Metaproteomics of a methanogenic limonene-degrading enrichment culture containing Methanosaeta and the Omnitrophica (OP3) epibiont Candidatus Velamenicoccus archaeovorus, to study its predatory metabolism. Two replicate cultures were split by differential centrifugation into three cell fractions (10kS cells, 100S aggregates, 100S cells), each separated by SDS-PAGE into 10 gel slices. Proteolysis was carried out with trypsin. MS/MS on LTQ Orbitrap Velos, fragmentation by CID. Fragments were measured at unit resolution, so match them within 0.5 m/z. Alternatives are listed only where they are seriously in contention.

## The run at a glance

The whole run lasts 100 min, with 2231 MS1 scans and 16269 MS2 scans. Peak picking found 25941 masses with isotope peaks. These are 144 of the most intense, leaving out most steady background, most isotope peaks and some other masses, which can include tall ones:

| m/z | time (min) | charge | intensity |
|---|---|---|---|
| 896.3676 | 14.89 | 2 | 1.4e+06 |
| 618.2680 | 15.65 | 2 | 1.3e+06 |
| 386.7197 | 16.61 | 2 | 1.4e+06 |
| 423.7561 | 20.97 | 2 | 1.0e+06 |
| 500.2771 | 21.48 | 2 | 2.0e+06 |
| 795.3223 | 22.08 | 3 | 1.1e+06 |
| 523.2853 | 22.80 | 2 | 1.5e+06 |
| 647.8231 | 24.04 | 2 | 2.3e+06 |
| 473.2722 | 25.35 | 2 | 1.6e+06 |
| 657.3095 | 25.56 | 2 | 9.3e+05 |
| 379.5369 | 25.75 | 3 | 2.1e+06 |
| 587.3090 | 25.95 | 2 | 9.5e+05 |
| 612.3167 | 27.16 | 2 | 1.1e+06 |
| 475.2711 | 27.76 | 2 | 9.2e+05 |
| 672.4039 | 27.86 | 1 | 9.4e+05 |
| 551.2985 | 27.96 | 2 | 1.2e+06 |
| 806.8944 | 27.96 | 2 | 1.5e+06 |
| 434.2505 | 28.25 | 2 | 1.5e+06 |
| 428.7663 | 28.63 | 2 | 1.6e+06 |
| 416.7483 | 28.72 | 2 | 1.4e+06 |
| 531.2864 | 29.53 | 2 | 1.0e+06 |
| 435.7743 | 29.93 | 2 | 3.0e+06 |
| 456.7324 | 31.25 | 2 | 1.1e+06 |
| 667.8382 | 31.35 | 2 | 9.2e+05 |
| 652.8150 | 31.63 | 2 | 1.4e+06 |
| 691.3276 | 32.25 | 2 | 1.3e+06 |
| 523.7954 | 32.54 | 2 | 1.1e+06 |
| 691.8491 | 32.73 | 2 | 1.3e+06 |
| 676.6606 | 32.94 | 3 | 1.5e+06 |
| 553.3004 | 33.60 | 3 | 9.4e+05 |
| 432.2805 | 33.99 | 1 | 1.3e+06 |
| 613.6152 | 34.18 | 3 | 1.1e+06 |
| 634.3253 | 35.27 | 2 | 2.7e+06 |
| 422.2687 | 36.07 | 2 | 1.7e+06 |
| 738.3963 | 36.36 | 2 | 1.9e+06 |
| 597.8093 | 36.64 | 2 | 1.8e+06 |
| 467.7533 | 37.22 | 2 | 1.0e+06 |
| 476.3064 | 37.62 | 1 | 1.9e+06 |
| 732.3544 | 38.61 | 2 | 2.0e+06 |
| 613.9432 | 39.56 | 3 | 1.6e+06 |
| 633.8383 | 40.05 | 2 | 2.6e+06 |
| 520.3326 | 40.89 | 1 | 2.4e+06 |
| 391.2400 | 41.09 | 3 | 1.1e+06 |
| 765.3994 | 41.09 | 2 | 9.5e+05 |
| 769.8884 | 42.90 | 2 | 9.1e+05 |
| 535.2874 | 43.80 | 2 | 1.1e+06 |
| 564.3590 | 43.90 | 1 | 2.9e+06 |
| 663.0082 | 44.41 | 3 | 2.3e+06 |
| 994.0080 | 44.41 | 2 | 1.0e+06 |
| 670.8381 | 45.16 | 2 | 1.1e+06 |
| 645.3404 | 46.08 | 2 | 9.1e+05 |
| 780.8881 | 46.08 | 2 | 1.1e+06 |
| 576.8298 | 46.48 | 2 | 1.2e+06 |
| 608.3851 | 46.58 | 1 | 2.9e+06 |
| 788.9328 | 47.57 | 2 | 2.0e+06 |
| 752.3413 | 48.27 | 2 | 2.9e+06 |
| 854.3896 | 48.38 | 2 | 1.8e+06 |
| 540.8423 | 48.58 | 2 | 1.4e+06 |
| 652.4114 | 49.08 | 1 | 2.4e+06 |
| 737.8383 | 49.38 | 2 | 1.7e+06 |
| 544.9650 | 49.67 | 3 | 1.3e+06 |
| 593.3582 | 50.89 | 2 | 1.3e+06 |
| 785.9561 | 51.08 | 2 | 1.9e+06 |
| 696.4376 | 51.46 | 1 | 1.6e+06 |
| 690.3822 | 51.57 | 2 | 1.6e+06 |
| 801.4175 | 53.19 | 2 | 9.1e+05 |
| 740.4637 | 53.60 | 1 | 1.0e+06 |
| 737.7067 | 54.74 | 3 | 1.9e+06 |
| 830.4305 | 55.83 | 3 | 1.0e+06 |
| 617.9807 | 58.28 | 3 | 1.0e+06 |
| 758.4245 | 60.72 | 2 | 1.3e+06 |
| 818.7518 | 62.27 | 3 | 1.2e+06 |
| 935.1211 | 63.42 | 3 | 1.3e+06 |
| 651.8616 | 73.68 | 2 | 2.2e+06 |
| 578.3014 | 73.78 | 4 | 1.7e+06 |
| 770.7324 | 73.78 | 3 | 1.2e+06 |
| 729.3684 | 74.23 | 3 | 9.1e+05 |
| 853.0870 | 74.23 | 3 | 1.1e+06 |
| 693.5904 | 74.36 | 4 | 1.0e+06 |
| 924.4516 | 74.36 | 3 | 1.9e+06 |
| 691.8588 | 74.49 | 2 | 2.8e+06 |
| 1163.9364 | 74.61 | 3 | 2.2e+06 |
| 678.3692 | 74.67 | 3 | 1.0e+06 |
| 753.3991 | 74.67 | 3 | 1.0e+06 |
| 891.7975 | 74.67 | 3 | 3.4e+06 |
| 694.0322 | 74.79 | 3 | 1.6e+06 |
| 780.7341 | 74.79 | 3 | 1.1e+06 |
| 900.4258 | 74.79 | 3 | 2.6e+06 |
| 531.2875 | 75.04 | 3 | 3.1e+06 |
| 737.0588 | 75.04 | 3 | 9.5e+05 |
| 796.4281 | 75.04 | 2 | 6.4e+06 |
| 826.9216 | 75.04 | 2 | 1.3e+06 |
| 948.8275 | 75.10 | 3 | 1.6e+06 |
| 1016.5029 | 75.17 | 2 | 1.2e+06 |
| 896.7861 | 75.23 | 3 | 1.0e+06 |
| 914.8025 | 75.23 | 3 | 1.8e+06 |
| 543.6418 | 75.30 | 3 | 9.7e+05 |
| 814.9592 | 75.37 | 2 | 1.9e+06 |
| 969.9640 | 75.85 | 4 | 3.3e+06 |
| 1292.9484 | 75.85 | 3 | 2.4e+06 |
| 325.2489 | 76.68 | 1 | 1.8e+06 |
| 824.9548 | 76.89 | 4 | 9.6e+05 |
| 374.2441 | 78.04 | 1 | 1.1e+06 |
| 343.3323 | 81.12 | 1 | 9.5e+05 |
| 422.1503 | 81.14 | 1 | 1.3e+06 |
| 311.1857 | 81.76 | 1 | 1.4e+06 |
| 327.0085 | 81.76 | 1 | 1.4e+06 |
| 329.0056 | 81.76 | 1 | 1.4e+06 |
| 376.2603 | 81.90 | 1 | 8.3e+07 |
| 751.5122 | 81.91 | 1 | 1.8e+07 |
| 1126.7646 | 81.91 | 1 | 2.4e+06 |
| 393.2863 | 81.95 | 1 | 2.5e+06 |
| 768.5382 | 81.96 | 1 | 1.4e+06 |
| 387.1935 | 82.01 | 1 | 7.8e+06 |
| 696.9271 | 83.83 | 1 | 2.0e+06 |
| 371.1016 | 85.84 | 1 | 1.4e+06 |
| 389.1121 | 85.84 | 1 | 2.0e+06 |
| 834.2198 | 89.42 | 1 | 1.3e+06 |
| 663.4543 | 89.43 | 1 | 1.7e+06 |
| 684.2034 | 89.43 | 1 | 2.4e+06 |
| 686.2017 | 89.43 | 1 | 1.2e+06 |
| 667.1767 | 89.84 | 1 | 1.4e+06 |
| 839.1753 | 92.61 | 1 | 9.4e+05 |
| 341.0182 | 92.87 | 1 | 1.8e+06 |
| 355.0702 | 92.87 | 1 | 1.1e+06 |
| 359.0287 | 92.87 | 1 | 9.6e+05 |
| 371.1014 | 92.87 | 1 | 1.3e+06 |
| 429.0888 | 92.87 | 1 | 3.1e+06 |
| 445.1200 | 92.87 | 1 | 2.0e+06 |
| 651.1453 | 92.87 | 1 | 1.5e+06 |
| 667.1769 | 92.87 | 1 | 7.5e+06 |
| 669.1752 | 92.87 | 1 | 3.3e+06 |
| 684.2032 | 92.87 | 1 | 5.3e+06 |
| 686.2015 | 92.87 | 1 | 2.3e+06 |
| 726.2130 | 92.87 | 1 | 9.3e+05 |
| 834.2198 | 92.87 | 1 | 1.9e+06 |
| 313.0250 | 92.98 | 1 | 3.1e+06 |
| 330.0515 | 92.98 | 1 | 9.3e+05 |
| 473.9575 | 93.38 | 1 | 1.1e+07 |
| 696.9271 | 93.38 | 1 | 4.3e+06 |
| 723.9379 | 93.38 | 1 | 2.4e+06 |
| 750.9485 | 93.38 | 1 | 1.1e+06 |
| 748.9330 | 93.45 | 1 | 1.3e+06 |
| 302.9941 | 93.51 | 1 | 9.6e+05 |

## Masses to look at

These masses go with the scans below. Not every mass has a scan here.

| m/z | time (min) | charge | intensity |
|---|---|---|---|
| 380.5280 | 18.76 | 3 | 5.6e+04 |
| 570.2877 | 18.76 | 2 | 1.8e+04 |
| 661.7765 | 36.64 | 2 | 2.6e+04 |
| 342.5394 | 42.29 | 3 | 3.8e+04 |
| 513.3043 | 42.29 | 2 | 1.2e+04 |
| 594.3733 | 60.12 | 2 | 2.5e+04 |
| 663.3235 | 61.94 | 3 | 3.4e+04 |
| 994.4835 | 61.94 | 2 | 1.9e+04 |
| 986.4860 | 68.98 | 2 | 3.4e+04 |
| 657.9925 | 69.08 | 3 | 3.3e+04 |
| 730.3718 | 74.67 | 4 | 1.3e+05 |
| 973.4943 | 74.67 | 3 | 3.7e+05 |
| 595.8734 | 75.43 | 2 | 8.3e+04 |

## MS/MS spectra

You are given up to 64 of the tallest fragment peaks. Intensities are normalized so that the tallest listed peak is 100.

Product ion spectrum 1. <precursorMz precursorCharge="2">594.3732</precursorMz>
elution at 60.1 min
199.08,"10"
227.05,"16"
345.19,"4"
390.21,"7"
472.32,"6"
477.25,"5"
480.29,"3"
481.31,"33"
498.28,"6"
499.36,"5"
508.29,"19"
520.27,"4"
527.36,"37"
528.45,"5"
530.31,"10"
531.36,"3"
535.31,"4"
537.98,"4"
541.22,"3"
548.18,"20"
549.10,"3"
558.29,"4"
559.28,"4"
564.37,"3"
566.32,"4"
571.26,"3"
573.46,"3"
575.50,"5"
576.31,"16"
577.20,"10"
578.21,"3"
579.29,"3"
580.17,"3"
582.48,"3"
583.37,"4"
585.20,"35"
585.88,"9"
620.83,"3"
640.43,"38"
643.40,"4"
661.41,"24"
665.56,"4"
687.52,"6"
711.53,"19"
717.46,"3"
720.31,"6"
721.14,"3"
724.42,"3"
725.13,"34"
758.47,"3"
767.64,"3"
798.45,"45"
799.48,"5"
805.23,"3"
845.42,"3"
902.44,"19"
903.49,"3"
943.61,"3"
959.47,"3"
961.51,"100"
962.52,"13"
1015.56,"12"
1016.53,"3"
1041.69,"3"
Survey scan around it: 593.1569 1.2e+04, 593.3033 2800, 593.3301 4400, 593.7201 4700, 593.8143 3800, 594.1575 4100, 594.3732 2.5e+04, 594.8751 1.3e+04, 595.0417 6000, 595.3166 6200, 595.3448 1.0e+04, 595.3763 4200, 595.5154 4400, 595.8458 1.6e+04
Match: LLYSAIPLGLK
Reliability: confident
Peaks accounted for:
mz,ion
199.08,a2
227.05,b2
390.21,b3
477.25,b4
481.31,y9++
520.27,a5
527.36,y5
528.45,y5 13C
530.31,b5-H2O
531.36,b5-H2O 13C
548.18,b5
549.10,b5 13C
585.20,prec-H2O++
640.43,y6
643.40,b6-H2O
661.41,b6
711.53,y7
758.47,b7
798.45,y8
799.48,y8 13C
943.61,y9-H2O
961.51,y9
962.52,y9 13C
1041.69,b10

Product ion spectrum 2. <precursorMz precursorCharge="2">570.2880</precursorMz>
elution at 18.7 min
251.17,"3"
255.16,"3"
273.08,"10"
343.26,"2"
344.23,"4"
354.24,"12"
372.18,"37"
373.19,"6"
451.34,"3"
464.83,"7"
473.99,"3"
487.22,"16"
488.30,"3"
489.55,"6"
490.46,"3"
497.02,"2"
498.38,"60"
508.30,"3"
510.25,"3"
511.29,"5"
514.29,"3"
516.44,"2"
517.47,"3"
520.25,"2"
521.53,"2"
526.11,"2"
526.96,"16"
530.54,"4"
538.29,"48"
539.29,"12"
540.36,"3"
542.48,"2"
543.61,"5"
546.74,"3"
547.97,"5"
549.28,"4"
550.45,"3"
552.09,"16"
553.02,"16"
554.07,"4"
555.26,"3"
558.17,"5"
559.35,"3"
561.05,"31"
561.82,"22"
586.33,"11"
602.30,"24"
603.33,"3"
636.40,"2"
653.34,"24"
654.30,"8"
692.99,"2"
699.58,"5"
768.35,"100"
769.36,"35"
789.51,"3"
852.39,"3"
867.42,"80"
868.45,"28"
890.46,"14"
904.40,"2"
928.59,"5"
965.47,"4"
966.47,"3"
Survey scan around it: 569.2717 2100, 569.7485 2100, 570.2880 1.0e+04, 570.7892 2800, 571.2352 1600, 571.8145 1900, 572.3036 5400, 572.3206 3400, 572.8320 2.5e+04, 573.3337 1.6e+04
Match: SGKVDDSYIR
Reliability: confident
Peaks accounted for:
mz,ion
255.16,b3-H2O
273.08,b3
344.23,a4
354.24,b4-H2O
372.18,b4
373.19,b4 13C
451.34,y3
487.22,b5
488.30,b5 13C
498.38,y8++
520.25,y4-H2O
526.96,y9++
538.29,y4
539.29,y4 13C
561.05,prec-H2O++
602.30,b6
603.33,b6 13C
653.34,y5
654.30,y5 13C
768.35,y6
769.36,y6 13C
852.39,b8
867.42,y7
868.45,y7 13C
965.47,b9
966.47,b9 13C

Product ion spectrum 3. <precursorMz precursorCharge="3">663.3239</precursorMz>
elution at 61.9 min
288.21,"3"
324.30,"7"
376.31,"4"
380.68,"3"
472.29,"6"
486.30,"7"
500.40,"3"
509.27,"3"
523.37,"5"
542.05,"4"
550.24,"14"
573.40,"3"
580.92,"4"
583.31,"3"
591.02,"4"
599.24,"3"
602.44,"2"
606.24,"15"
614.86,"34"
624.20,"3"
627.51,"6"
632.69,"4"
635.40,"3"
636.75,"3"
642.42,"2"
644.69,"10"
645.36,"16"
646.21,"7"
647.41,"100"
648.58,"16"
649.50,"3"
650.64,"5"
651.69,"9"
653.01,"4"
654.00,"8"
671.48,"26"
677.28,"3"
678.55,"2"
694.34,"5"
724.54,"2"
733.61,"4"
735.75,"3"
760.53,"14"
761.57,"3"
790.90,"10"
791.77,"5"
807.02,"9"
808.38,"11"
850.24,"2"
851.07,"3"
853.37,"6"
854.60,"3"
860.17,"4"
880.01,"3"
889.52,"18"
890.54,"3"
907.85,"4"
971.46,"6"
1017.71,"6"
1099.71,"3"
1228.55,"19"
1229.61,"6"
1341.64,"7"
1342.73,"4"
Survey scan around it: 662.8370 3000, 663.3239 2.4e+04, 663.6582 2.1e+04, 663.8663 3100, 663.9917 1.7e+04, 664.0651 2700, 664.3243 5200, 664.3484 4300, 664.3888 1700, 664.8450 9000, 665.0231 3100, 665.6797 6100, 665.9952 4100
Match: YVIM(ox)GNNYQELPDFIR
Reliability: confident
Peaks accounted for:
mz,ion
288.21,y2
324.30,y5++
376.31,b3
486.30,b8++
509.27,y8++
523.37,b4
550.24,y4 or b9++
591.02,y9++
606.24,b10-H2O++ or b10-NH3++
614.86,b10++
647.41,y5
648.58,y5 13C
671.48,b11++
677.28,b6-NH3
694.34,b6
733.61,y12++
760.53,y6
761.57,y6 13C
807.02,y13++
808.38,b7
851.07,b14++
889.52,y7
890.54,y7 13C
971.46,b8
1017.71,y8
1228.55,b10
1229.61,b10 13C
1341.64,b11
1342.73,b11 13C

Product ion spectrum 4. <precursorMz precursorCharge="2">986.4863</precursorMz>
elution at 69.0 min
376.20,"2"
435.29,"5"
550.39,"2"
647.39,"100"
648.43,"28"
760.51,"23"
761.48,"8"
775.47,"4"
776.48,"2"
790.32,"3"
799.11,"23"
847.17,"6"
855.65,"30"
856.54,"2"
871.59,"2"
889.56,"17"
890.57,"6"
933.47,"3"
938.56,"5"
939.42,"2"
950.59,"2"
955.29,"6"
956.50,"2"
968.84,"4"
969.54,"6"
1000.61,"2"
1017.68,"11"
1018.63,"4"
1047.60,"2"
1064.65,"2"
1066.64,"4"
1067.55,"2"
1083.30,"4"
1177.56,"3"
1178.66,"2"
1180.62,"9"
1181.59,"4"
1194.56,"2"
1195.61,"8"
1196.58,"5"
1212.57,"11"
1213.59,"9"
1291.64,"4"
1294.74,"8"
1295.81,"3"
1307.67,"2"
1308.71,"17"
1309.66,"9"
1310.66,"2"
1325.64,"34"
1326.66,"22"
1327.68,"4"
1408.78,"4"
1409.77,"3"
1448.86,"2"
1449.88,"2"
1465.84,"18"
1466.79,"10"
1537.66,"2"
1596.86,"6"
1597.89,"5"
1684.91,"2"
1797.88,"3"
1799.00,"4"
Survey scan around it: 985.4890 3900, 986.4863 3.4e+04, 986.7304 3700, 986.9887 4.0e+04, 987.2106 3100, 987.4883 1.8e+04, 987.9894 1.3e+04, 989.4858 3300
Relative to scan 3, this peptide measures about 15.99 Da lighter. The peaks in common include that scan's b3, y5, y6, y7 and y8. Shifted by that mass, divided by the ion's charge: scan 3's b10 to 1212.57, b11 to 1325.64, y13++ to 799.11.
Match: YVIMGNNYQELPDFIR
Reliability: confident
Peaks accounted for:
mz,ion
376.20,b3
435.29,y3
550.39,y4
647.39,y5
648.43,y5 13C
760.51,y6
761.48,y6 13C
775.47,b7-NH3
776.48,b7-NH3 13C
799.11,y13++
855.65,y14++
889.56,y7
890.57,y7 13C
938.56,b8-NH3
939.42,b8-NH3 13C
1000.61,y8-NH3
1017.68,y8
1018.63,y8 13C
1066.64,b9-NH3
1067.55,b9-NH3 13C
1180.62,y9
1181.59,y9 13C
1194.56,b10-H2O
1195.61,b10-NH3
1196.58,b10-NH3 13C
1212.57,b10
1213.59,b10 13C
1294.74,y10
1295.81,y10 13C
1307.67,b11-H2O
1308.71,b11-NH3
1309.66,b11-NH3 13C
1325.64,b11
1326.66,b11 13C
1408.78,y11
1409.77,y11 13C
1465.84,y12
1466.79,y12 13C
1537.66,b13
1596.86,y13
1597.89,y13 13C
1684.91,b14
1797.88,b15
1799.00,b15 13C

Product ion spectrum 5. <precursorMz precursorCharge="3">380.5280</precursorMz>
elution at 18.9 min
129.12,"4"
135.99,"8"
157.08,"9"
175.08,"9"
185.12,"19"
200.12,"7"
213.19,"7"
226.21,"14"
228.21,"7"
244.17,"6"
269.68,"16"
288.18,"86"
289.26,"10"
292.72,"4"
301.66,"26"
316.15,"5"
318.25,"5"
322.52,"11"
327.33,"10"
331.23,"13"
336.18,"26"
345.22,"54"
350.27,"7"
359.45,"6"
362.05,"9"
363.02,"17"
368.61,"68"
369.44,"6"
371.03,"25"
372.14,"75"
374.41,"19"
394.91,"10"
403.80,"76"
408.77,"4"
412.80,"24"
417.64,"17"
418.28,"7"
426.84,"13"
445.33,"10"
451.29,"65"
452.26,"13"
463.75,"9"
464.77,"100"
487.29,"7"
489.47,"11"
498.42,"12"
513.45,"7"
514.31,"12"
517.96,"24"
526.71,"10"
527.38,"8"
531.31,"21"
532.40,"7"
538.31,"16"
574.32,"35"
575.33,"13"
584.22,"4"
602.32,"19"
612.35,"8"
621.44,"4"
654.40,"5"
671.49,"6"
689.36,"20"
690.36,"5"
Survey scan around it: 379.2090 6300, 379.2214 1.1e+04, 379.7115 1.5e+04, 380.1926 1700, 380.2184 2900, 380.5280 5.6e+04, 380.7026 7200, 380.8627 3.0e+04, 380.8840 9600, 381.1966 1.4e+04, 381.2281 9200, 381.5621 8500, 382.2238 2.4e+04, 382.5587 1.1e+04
Same neutral mass as scan 2, in a different charge state and at about the same time. Recurring here: scan 2's b4, b5, b6, y3, y4, y8++ and y9++.
Match: SGKVDDSYIR
Reliability: confident
Peaks accounted for:
mz,ion
135.99,imm Y
157.08,y1-H2O
175.08,y1
226.21,y3++
244.17,b5++
269.68,y4++
288.18,y2
301.66,b6++
327.33,y5++
336.18,b7-H2O++
345.22,b7++
372.14,b4
426.84,b8++
451.29,y3
452.26,y3 13C
487.29,b5
498.42,y8++
526.71,y9++
538.31,y4
602.32,b6
689.36,b7
690.36,b7 13C

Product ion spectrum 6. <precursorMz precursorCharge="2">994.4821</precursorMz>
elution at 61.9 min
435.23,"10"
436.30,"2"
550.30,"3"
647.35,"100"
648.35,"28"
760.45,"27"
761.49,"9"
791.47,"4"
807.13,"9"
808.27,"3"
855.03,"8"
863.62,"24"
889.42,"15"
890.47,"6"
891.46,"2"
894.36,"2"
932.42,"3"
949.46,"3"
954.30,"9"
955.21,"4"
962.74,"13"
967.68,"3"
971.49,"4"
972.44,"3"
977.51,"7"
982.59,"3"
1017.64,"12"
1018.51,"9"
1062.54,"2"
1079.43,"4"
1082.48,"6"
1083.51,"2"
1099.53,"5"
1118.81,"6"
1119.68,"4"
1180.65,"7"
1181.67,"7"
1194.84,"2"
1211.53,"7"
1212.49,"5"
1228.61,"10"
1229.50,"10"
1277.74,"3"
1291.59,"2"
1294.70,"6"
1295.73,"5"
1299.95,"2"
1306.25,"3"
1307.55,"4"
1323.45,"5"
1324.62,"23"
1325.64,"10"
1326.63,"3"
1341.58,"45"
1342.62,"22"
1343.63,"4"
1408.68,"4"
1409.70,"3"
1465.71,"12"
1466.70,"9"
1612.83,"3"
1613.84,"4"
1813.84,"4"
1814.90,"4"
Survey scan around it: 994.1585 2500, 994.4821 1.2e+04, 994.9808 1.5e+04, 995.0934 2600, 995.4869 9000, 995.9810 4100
The same neutral mass as scan 3, at another charge and at about the same time. Shared peaks include scan 3's b8, b10, b11, y5, y6, y7, y8 and y13++.
Match: YVIM(ox)GNNYQELPDFIR
Reliability: confident
Peaks accounted for:
mz,ion
435.23,y3
436.30,y3 13C
550.30,y4
647.35,y5
648.35,y5 13C
760.45,y6
761.49,y6 13C
791.47,b7-NH3
807.13,y13++
863.62,y14++
889.42,y7
890.47,y7 13C
954.30,b8-NH3
955.21,b8-NH3 13C
971.49,b8
972.44,b8 13C
1017.64,y8
1018.51,y8 13C
1082.48,b9-NH3
1083.51,b9-NH3 13C
1099.53,b9
1180.65,y9
1211.53,b10-NH3
1212.49,b10-NH3 13C
1228.61,b10
1229.50,b10 13C
1294.70,y10
1295.73,y10 13C
1324.62,b11-NH3
1325.64,b11-NH3 13C
1341.58,b11
1342.62,b11 13C
1408.68,y11
1409.70,y11 13C
1465.71,y12
1466.70,y12 13C
1612.83,y13
1613.84,y13 13C
1813.84,b15
1814.90,b15 13C

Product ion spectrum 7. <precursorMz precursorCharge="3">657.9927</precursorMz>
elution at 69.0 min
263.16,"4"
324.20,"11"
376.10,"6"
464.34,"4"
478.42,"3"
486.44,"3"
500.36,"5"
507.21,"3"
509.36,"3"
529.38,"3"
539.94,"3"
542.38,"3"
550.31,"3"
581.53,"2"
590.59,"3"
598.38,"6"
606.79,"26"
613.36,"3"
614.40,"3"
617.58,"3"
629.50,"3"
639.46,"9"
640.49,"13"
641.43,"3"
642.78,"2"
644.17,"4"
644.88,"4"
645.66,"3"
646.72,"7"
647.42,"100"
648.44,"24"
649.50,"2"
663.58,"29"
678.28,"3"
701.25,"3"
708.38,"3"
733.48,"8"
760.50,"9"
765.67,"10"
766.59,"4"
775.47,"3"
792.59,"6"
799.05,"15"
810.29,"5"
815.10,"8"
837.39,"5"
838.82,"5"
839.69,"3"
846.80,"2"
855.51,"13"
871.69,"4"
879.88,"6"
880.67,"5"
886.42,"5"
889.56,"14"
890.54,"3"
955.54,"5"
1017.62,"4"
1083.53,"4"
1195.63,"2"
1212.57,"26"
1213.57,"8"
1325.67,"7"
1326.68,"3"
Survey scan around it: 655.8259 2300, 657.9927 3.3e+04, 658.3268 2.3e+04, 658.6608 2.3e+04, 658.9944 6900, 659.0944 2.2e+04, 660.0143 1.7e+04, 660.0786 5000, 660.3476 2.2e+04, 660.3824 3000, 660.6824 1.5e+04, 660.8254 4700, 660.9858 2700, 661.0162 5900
The same neutral mass as scan 4, at another charge and at about the same time. The peaks in common include that scan's b11, y4, y5, y6, y7, y8, y13++ and y14++.
Match: YVIMGNNYQELPDFIR
Reliability: confident
Peaks accounted for:
mz,ion
263.16,b2
324.20,y5++
478.42,b8++
509.36,y8++
542.38,b9++
550.31,y4
606.79,b10++
647.42,y5
648.44,y5 13C
663.58,b11++
733.48,y12++
760.50,y6
775.47,b7-NH3
799.05,y13++
855.51,y14++
889.56,y7
955.54,b8
1017.62,y8
1083.53,b9
1212.57,b10
1213.57,b10 13C
1325.67,b11
1326.68,b11 13C

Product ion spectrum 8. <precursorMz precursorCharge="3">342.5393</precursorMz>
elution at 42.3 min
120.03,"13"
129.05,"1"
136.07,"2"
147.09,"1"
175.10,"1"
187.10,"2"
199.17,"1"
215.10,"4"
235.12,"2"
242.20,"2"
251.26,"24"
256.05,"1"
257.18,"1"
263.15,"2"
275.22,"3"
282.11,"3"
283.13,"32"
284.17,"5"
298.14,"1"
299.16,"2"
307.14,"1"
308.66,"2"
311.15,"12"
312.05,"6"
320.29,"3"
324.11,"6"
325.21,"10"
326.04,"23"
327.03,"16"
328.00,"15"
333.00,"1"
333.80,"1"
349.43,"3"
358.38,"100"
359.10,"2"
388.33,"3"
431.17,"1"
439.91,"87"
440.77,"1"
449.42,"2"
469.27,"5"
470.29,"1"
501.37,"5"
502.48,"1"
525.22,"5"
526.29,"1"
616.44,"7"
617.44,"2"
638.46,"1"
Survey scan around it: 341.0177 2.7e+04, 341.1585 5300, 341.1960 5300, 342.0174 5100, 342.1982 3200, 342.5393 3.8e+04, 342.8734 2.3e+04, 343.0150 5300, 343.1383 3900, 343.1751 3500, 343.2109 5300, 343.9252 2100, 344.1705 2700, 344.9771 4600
Match: FYVDLIKK
Reliability: confident
Peaks accounted for:
mz,ion
120.03,imm F
136.07,imm Y
251.26,y4++
263.15,b4++
275.22,y2
283.13,a2
311.15,b2
358.38,y6++
388.33,y3
439.91,y7++
501.37,y4
502.48,y4 13C
525.22,b4
526.29,b4 13C
616.44,y5
617.44,y5 13C

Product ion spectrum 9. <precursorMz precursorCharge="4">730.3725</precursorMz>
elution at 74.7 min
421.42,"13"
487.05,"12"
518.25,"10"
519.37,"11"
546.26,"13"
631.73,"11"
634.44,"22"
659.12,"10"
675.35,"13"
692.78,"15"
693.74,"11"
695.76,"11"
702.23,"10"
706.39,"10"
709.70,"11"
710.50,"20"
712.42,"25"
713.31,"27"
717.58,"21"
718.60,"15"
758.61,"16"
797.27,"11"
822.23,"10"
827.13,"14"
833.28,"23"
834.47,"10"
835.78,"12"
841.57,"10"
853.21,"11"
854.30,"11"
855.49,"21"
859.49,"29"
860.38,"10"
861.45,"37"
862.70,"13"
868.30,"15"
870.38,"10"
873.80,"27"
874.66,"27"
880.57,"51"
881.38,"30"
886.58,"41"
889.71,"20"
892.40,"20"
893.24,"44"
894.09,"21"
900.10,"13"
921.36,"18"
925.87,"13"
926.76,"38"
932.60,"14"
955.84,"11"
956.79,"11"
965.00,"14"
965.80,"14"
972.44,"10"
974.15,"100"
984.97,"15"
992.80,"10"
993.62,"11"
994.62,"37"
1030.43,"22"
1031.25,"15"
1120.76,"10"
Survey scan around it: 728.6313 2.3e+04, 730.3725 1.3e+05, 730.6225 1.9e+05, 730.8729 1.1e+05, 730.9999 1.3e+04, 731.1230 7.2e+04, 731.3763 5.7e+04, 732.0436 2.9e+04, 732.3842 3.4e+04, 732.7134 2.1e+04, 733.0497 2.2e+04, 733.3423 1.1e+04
Match: VYPATLTILYNDVAYTSTANIDVGSEK
Reliability: fairly confident
Peaks accounted for:
mz,ion
519.37,y5
634.44,y6
692.78,y13++
859.49,b8
860.38,b8 13C
861.45,y8
892.40,y17++
900.10,b16++
932.60,y9
972.44,b9
974.15,y18++
1030.43,y19++
1120.76,y11

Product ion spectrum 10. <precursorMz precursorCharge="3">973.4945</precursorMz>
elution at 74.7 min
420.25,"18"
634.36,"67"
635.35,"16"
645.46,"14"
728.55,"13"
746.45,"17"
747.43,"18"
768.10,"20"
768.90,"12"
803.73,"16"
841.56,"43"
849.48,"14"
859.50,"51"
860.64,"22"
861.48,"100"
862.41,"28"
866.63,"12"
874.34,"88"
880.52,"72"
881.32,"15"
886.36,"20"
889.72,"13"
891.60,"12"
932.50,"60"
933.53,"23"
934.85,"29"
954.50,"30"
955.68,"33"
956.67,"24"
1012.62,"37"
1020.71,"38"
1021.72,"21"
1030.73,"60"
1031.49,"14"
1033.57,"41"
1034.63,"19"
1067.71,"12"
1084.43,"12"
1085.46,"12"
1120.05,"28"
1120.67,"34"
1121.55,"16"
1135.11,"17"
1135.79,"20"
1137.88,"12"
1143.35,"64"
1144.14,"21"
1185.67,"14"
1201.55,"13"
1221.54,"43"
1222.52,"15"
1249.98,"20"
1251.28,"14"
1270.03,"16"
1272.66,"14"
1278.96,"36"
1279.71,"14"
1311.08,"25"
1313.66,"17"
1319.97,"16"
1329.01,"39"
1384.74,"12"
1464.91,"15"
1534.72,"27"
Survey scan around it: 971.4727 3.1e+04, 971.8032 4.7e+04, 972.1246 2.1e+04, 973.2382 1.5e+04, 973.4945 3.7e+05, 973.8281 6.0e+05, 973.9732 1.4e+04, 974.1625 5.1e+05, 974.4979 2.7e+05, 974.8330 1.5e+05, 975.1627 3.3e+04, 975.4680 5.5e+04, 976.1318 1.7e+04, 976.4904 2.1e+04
The same neutral mass as scan 9, at another charge and at about the same time. The peaks in common include scan 9's b8, y6, y8, y9, y11 and y19++.
Match: VYPATLTILYNDVAYTSTANIDVGSEK
Reliability: confident
Peaks accounted for:
mz,ion
420.25,y4
634.36,y6
635.35,y6 13C
645.46,b6
728.55,y14++
746.45,b7
747.43,y7
768.10,b14++
849.48,b15++
859.50,b8
860.64,b8 13C
861.48,y8
862.41,y8 13C
932.50,y9
933.53,y9 13C
1020.71,b19-H2O++
1030.73,y19++
1033.57,y10
1034.63,y10 13C
1120.67,y11
1121.55,y11 13C
1135.79,b10
1137.88,y21++
1143.35,b21++
1221.54,y12
1222.52,y12 13C
1278.96,b24++
1329.01,y25++
1384.74,y13
1534.72,b14

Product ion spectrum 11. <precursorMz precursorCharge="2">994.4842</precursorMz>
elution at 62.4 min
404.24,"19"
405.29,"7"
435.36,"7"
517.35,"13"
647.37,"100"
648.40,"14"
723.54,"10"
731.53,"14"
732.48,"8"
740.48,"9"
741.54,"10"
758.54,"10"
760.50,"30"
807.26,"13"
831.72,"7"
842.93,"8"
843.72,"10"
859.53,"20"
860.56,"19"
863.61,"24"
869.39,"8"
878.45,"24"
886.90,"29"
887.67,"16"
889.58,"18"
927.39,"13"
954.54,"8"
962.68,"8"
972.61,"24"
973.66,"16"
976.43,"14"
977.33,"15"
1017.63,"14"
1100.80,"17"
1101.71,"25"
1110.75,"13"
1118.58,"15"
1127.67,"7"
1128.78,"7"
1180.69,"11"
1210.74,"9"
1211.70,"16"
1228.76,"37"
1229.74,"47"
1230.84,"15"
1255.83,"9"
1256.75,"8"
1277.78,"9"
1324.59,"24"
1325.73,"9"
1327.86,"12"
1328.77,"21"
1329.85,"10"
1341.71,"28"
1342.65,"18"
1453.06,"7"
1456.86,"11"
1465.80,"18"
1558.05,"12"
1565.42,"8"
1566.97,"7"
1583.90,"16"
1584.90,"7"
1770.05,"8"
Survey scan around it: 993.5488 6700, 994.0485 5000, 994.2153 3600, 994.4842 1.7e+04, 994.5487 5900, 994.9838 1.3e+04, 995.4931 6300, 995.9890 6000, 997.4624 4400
The same neutral mass as scan 3, at another charge and at about the same time. The peaks in common include scan 3's b10, b11, y5, y6, y7 and y8.
Match: YVIM(ox)GNNYQELPDFIR
Reliability: confident
Peaks accounted for:
mz,ion
435.36,y3
647.37,y5
648.40,y5 13C
760.50,y6
863.61,y14++
889.58,y7
954.54,b8-NH3
1017.63,y8
1180.69,y9
1228.76,b10
1324.59,b11-NH3
1325.73,b11-NH3 13C
1341.71,b11
1342.65,b11 13C
1465.80,y12

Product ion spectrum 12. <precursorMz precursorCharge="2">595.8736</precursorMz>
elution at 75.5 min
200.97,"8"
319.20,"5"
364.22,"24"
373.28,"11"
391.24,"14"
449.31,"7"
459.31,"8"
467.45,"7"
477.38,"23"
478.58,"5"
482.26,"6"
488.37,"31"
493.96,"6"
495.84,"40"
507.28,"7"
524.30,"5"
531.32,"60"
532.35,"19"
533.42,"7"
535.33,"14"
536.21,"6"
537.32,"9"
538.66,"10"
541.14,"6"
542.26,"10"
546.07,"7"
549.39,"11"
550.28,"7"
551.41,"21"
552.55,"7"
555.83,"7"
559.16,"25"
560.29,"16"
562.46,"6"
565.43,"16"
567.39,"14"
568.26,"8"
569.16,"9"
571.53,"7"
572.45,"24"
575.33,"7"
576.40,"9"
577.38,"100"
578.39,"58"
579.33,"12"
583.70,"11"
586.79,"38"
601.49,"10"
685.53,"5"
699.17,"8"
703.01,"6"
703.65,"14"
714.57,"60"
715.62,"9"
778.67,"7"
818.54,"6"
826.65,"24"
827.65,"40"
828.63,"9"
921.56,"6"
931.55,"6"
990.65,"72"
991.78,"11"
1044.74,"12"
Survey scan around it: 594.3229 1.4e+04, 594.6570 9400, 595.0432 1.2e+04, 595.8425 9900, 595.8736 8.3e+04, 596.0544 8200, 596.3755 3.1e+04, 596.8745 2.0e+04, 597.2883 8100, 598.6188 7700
Match: SLYLLIDILK
Reliability: confident
Peaks accounted for:
mz,ion
364.22,b3
373.28,y3
449.31,a4
459.31,b4-H2O
477.38,b4
488.37,y4
495.84,y8++
562.46,a5
572.45,b5-H2O
586.79,prec-H2O++
601.49,y5
685.53,b6-H2O
703.65,b6
714.57,y6
715.62,y6 13C
818.54,b7
827.65,y7
828.63,y7 13C
931.55,b8
990.65,y8
991.78,y8 13C
1044.74,b9

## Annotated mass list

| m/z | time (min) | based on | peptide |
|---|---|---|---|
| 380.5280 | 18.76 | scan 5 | SGKVDDSYIR |
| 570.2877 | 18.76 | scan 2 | SGKVDDSYIR |
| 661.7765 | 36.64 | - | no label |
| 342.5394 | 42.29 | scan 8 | FYVDLIKK |
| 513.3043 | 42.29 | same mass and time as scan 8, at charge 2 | FYVDLIKK |
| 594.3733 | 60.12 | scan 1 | LLYSAIPLGLK |
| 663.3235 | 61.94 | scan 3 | YVIM(ox)GNNYQELPDFIR |
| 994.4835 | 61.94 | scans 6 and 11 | YVIM(ox)GNNYQELPDFIR |
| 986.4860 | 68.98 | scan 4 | YVIMGNNYQELPDFIR |
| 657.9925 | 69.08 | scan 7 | YVIMGNNYQELPDFIR |
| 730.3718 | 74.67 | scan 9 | VYPATLTILYNDVAYTSTANIDVGSEK |
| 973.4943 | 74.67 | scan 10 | VYPATLTILYNDVAYTSTANIDVGSEK |
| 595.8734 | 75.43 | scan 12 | SLYLLIDILK |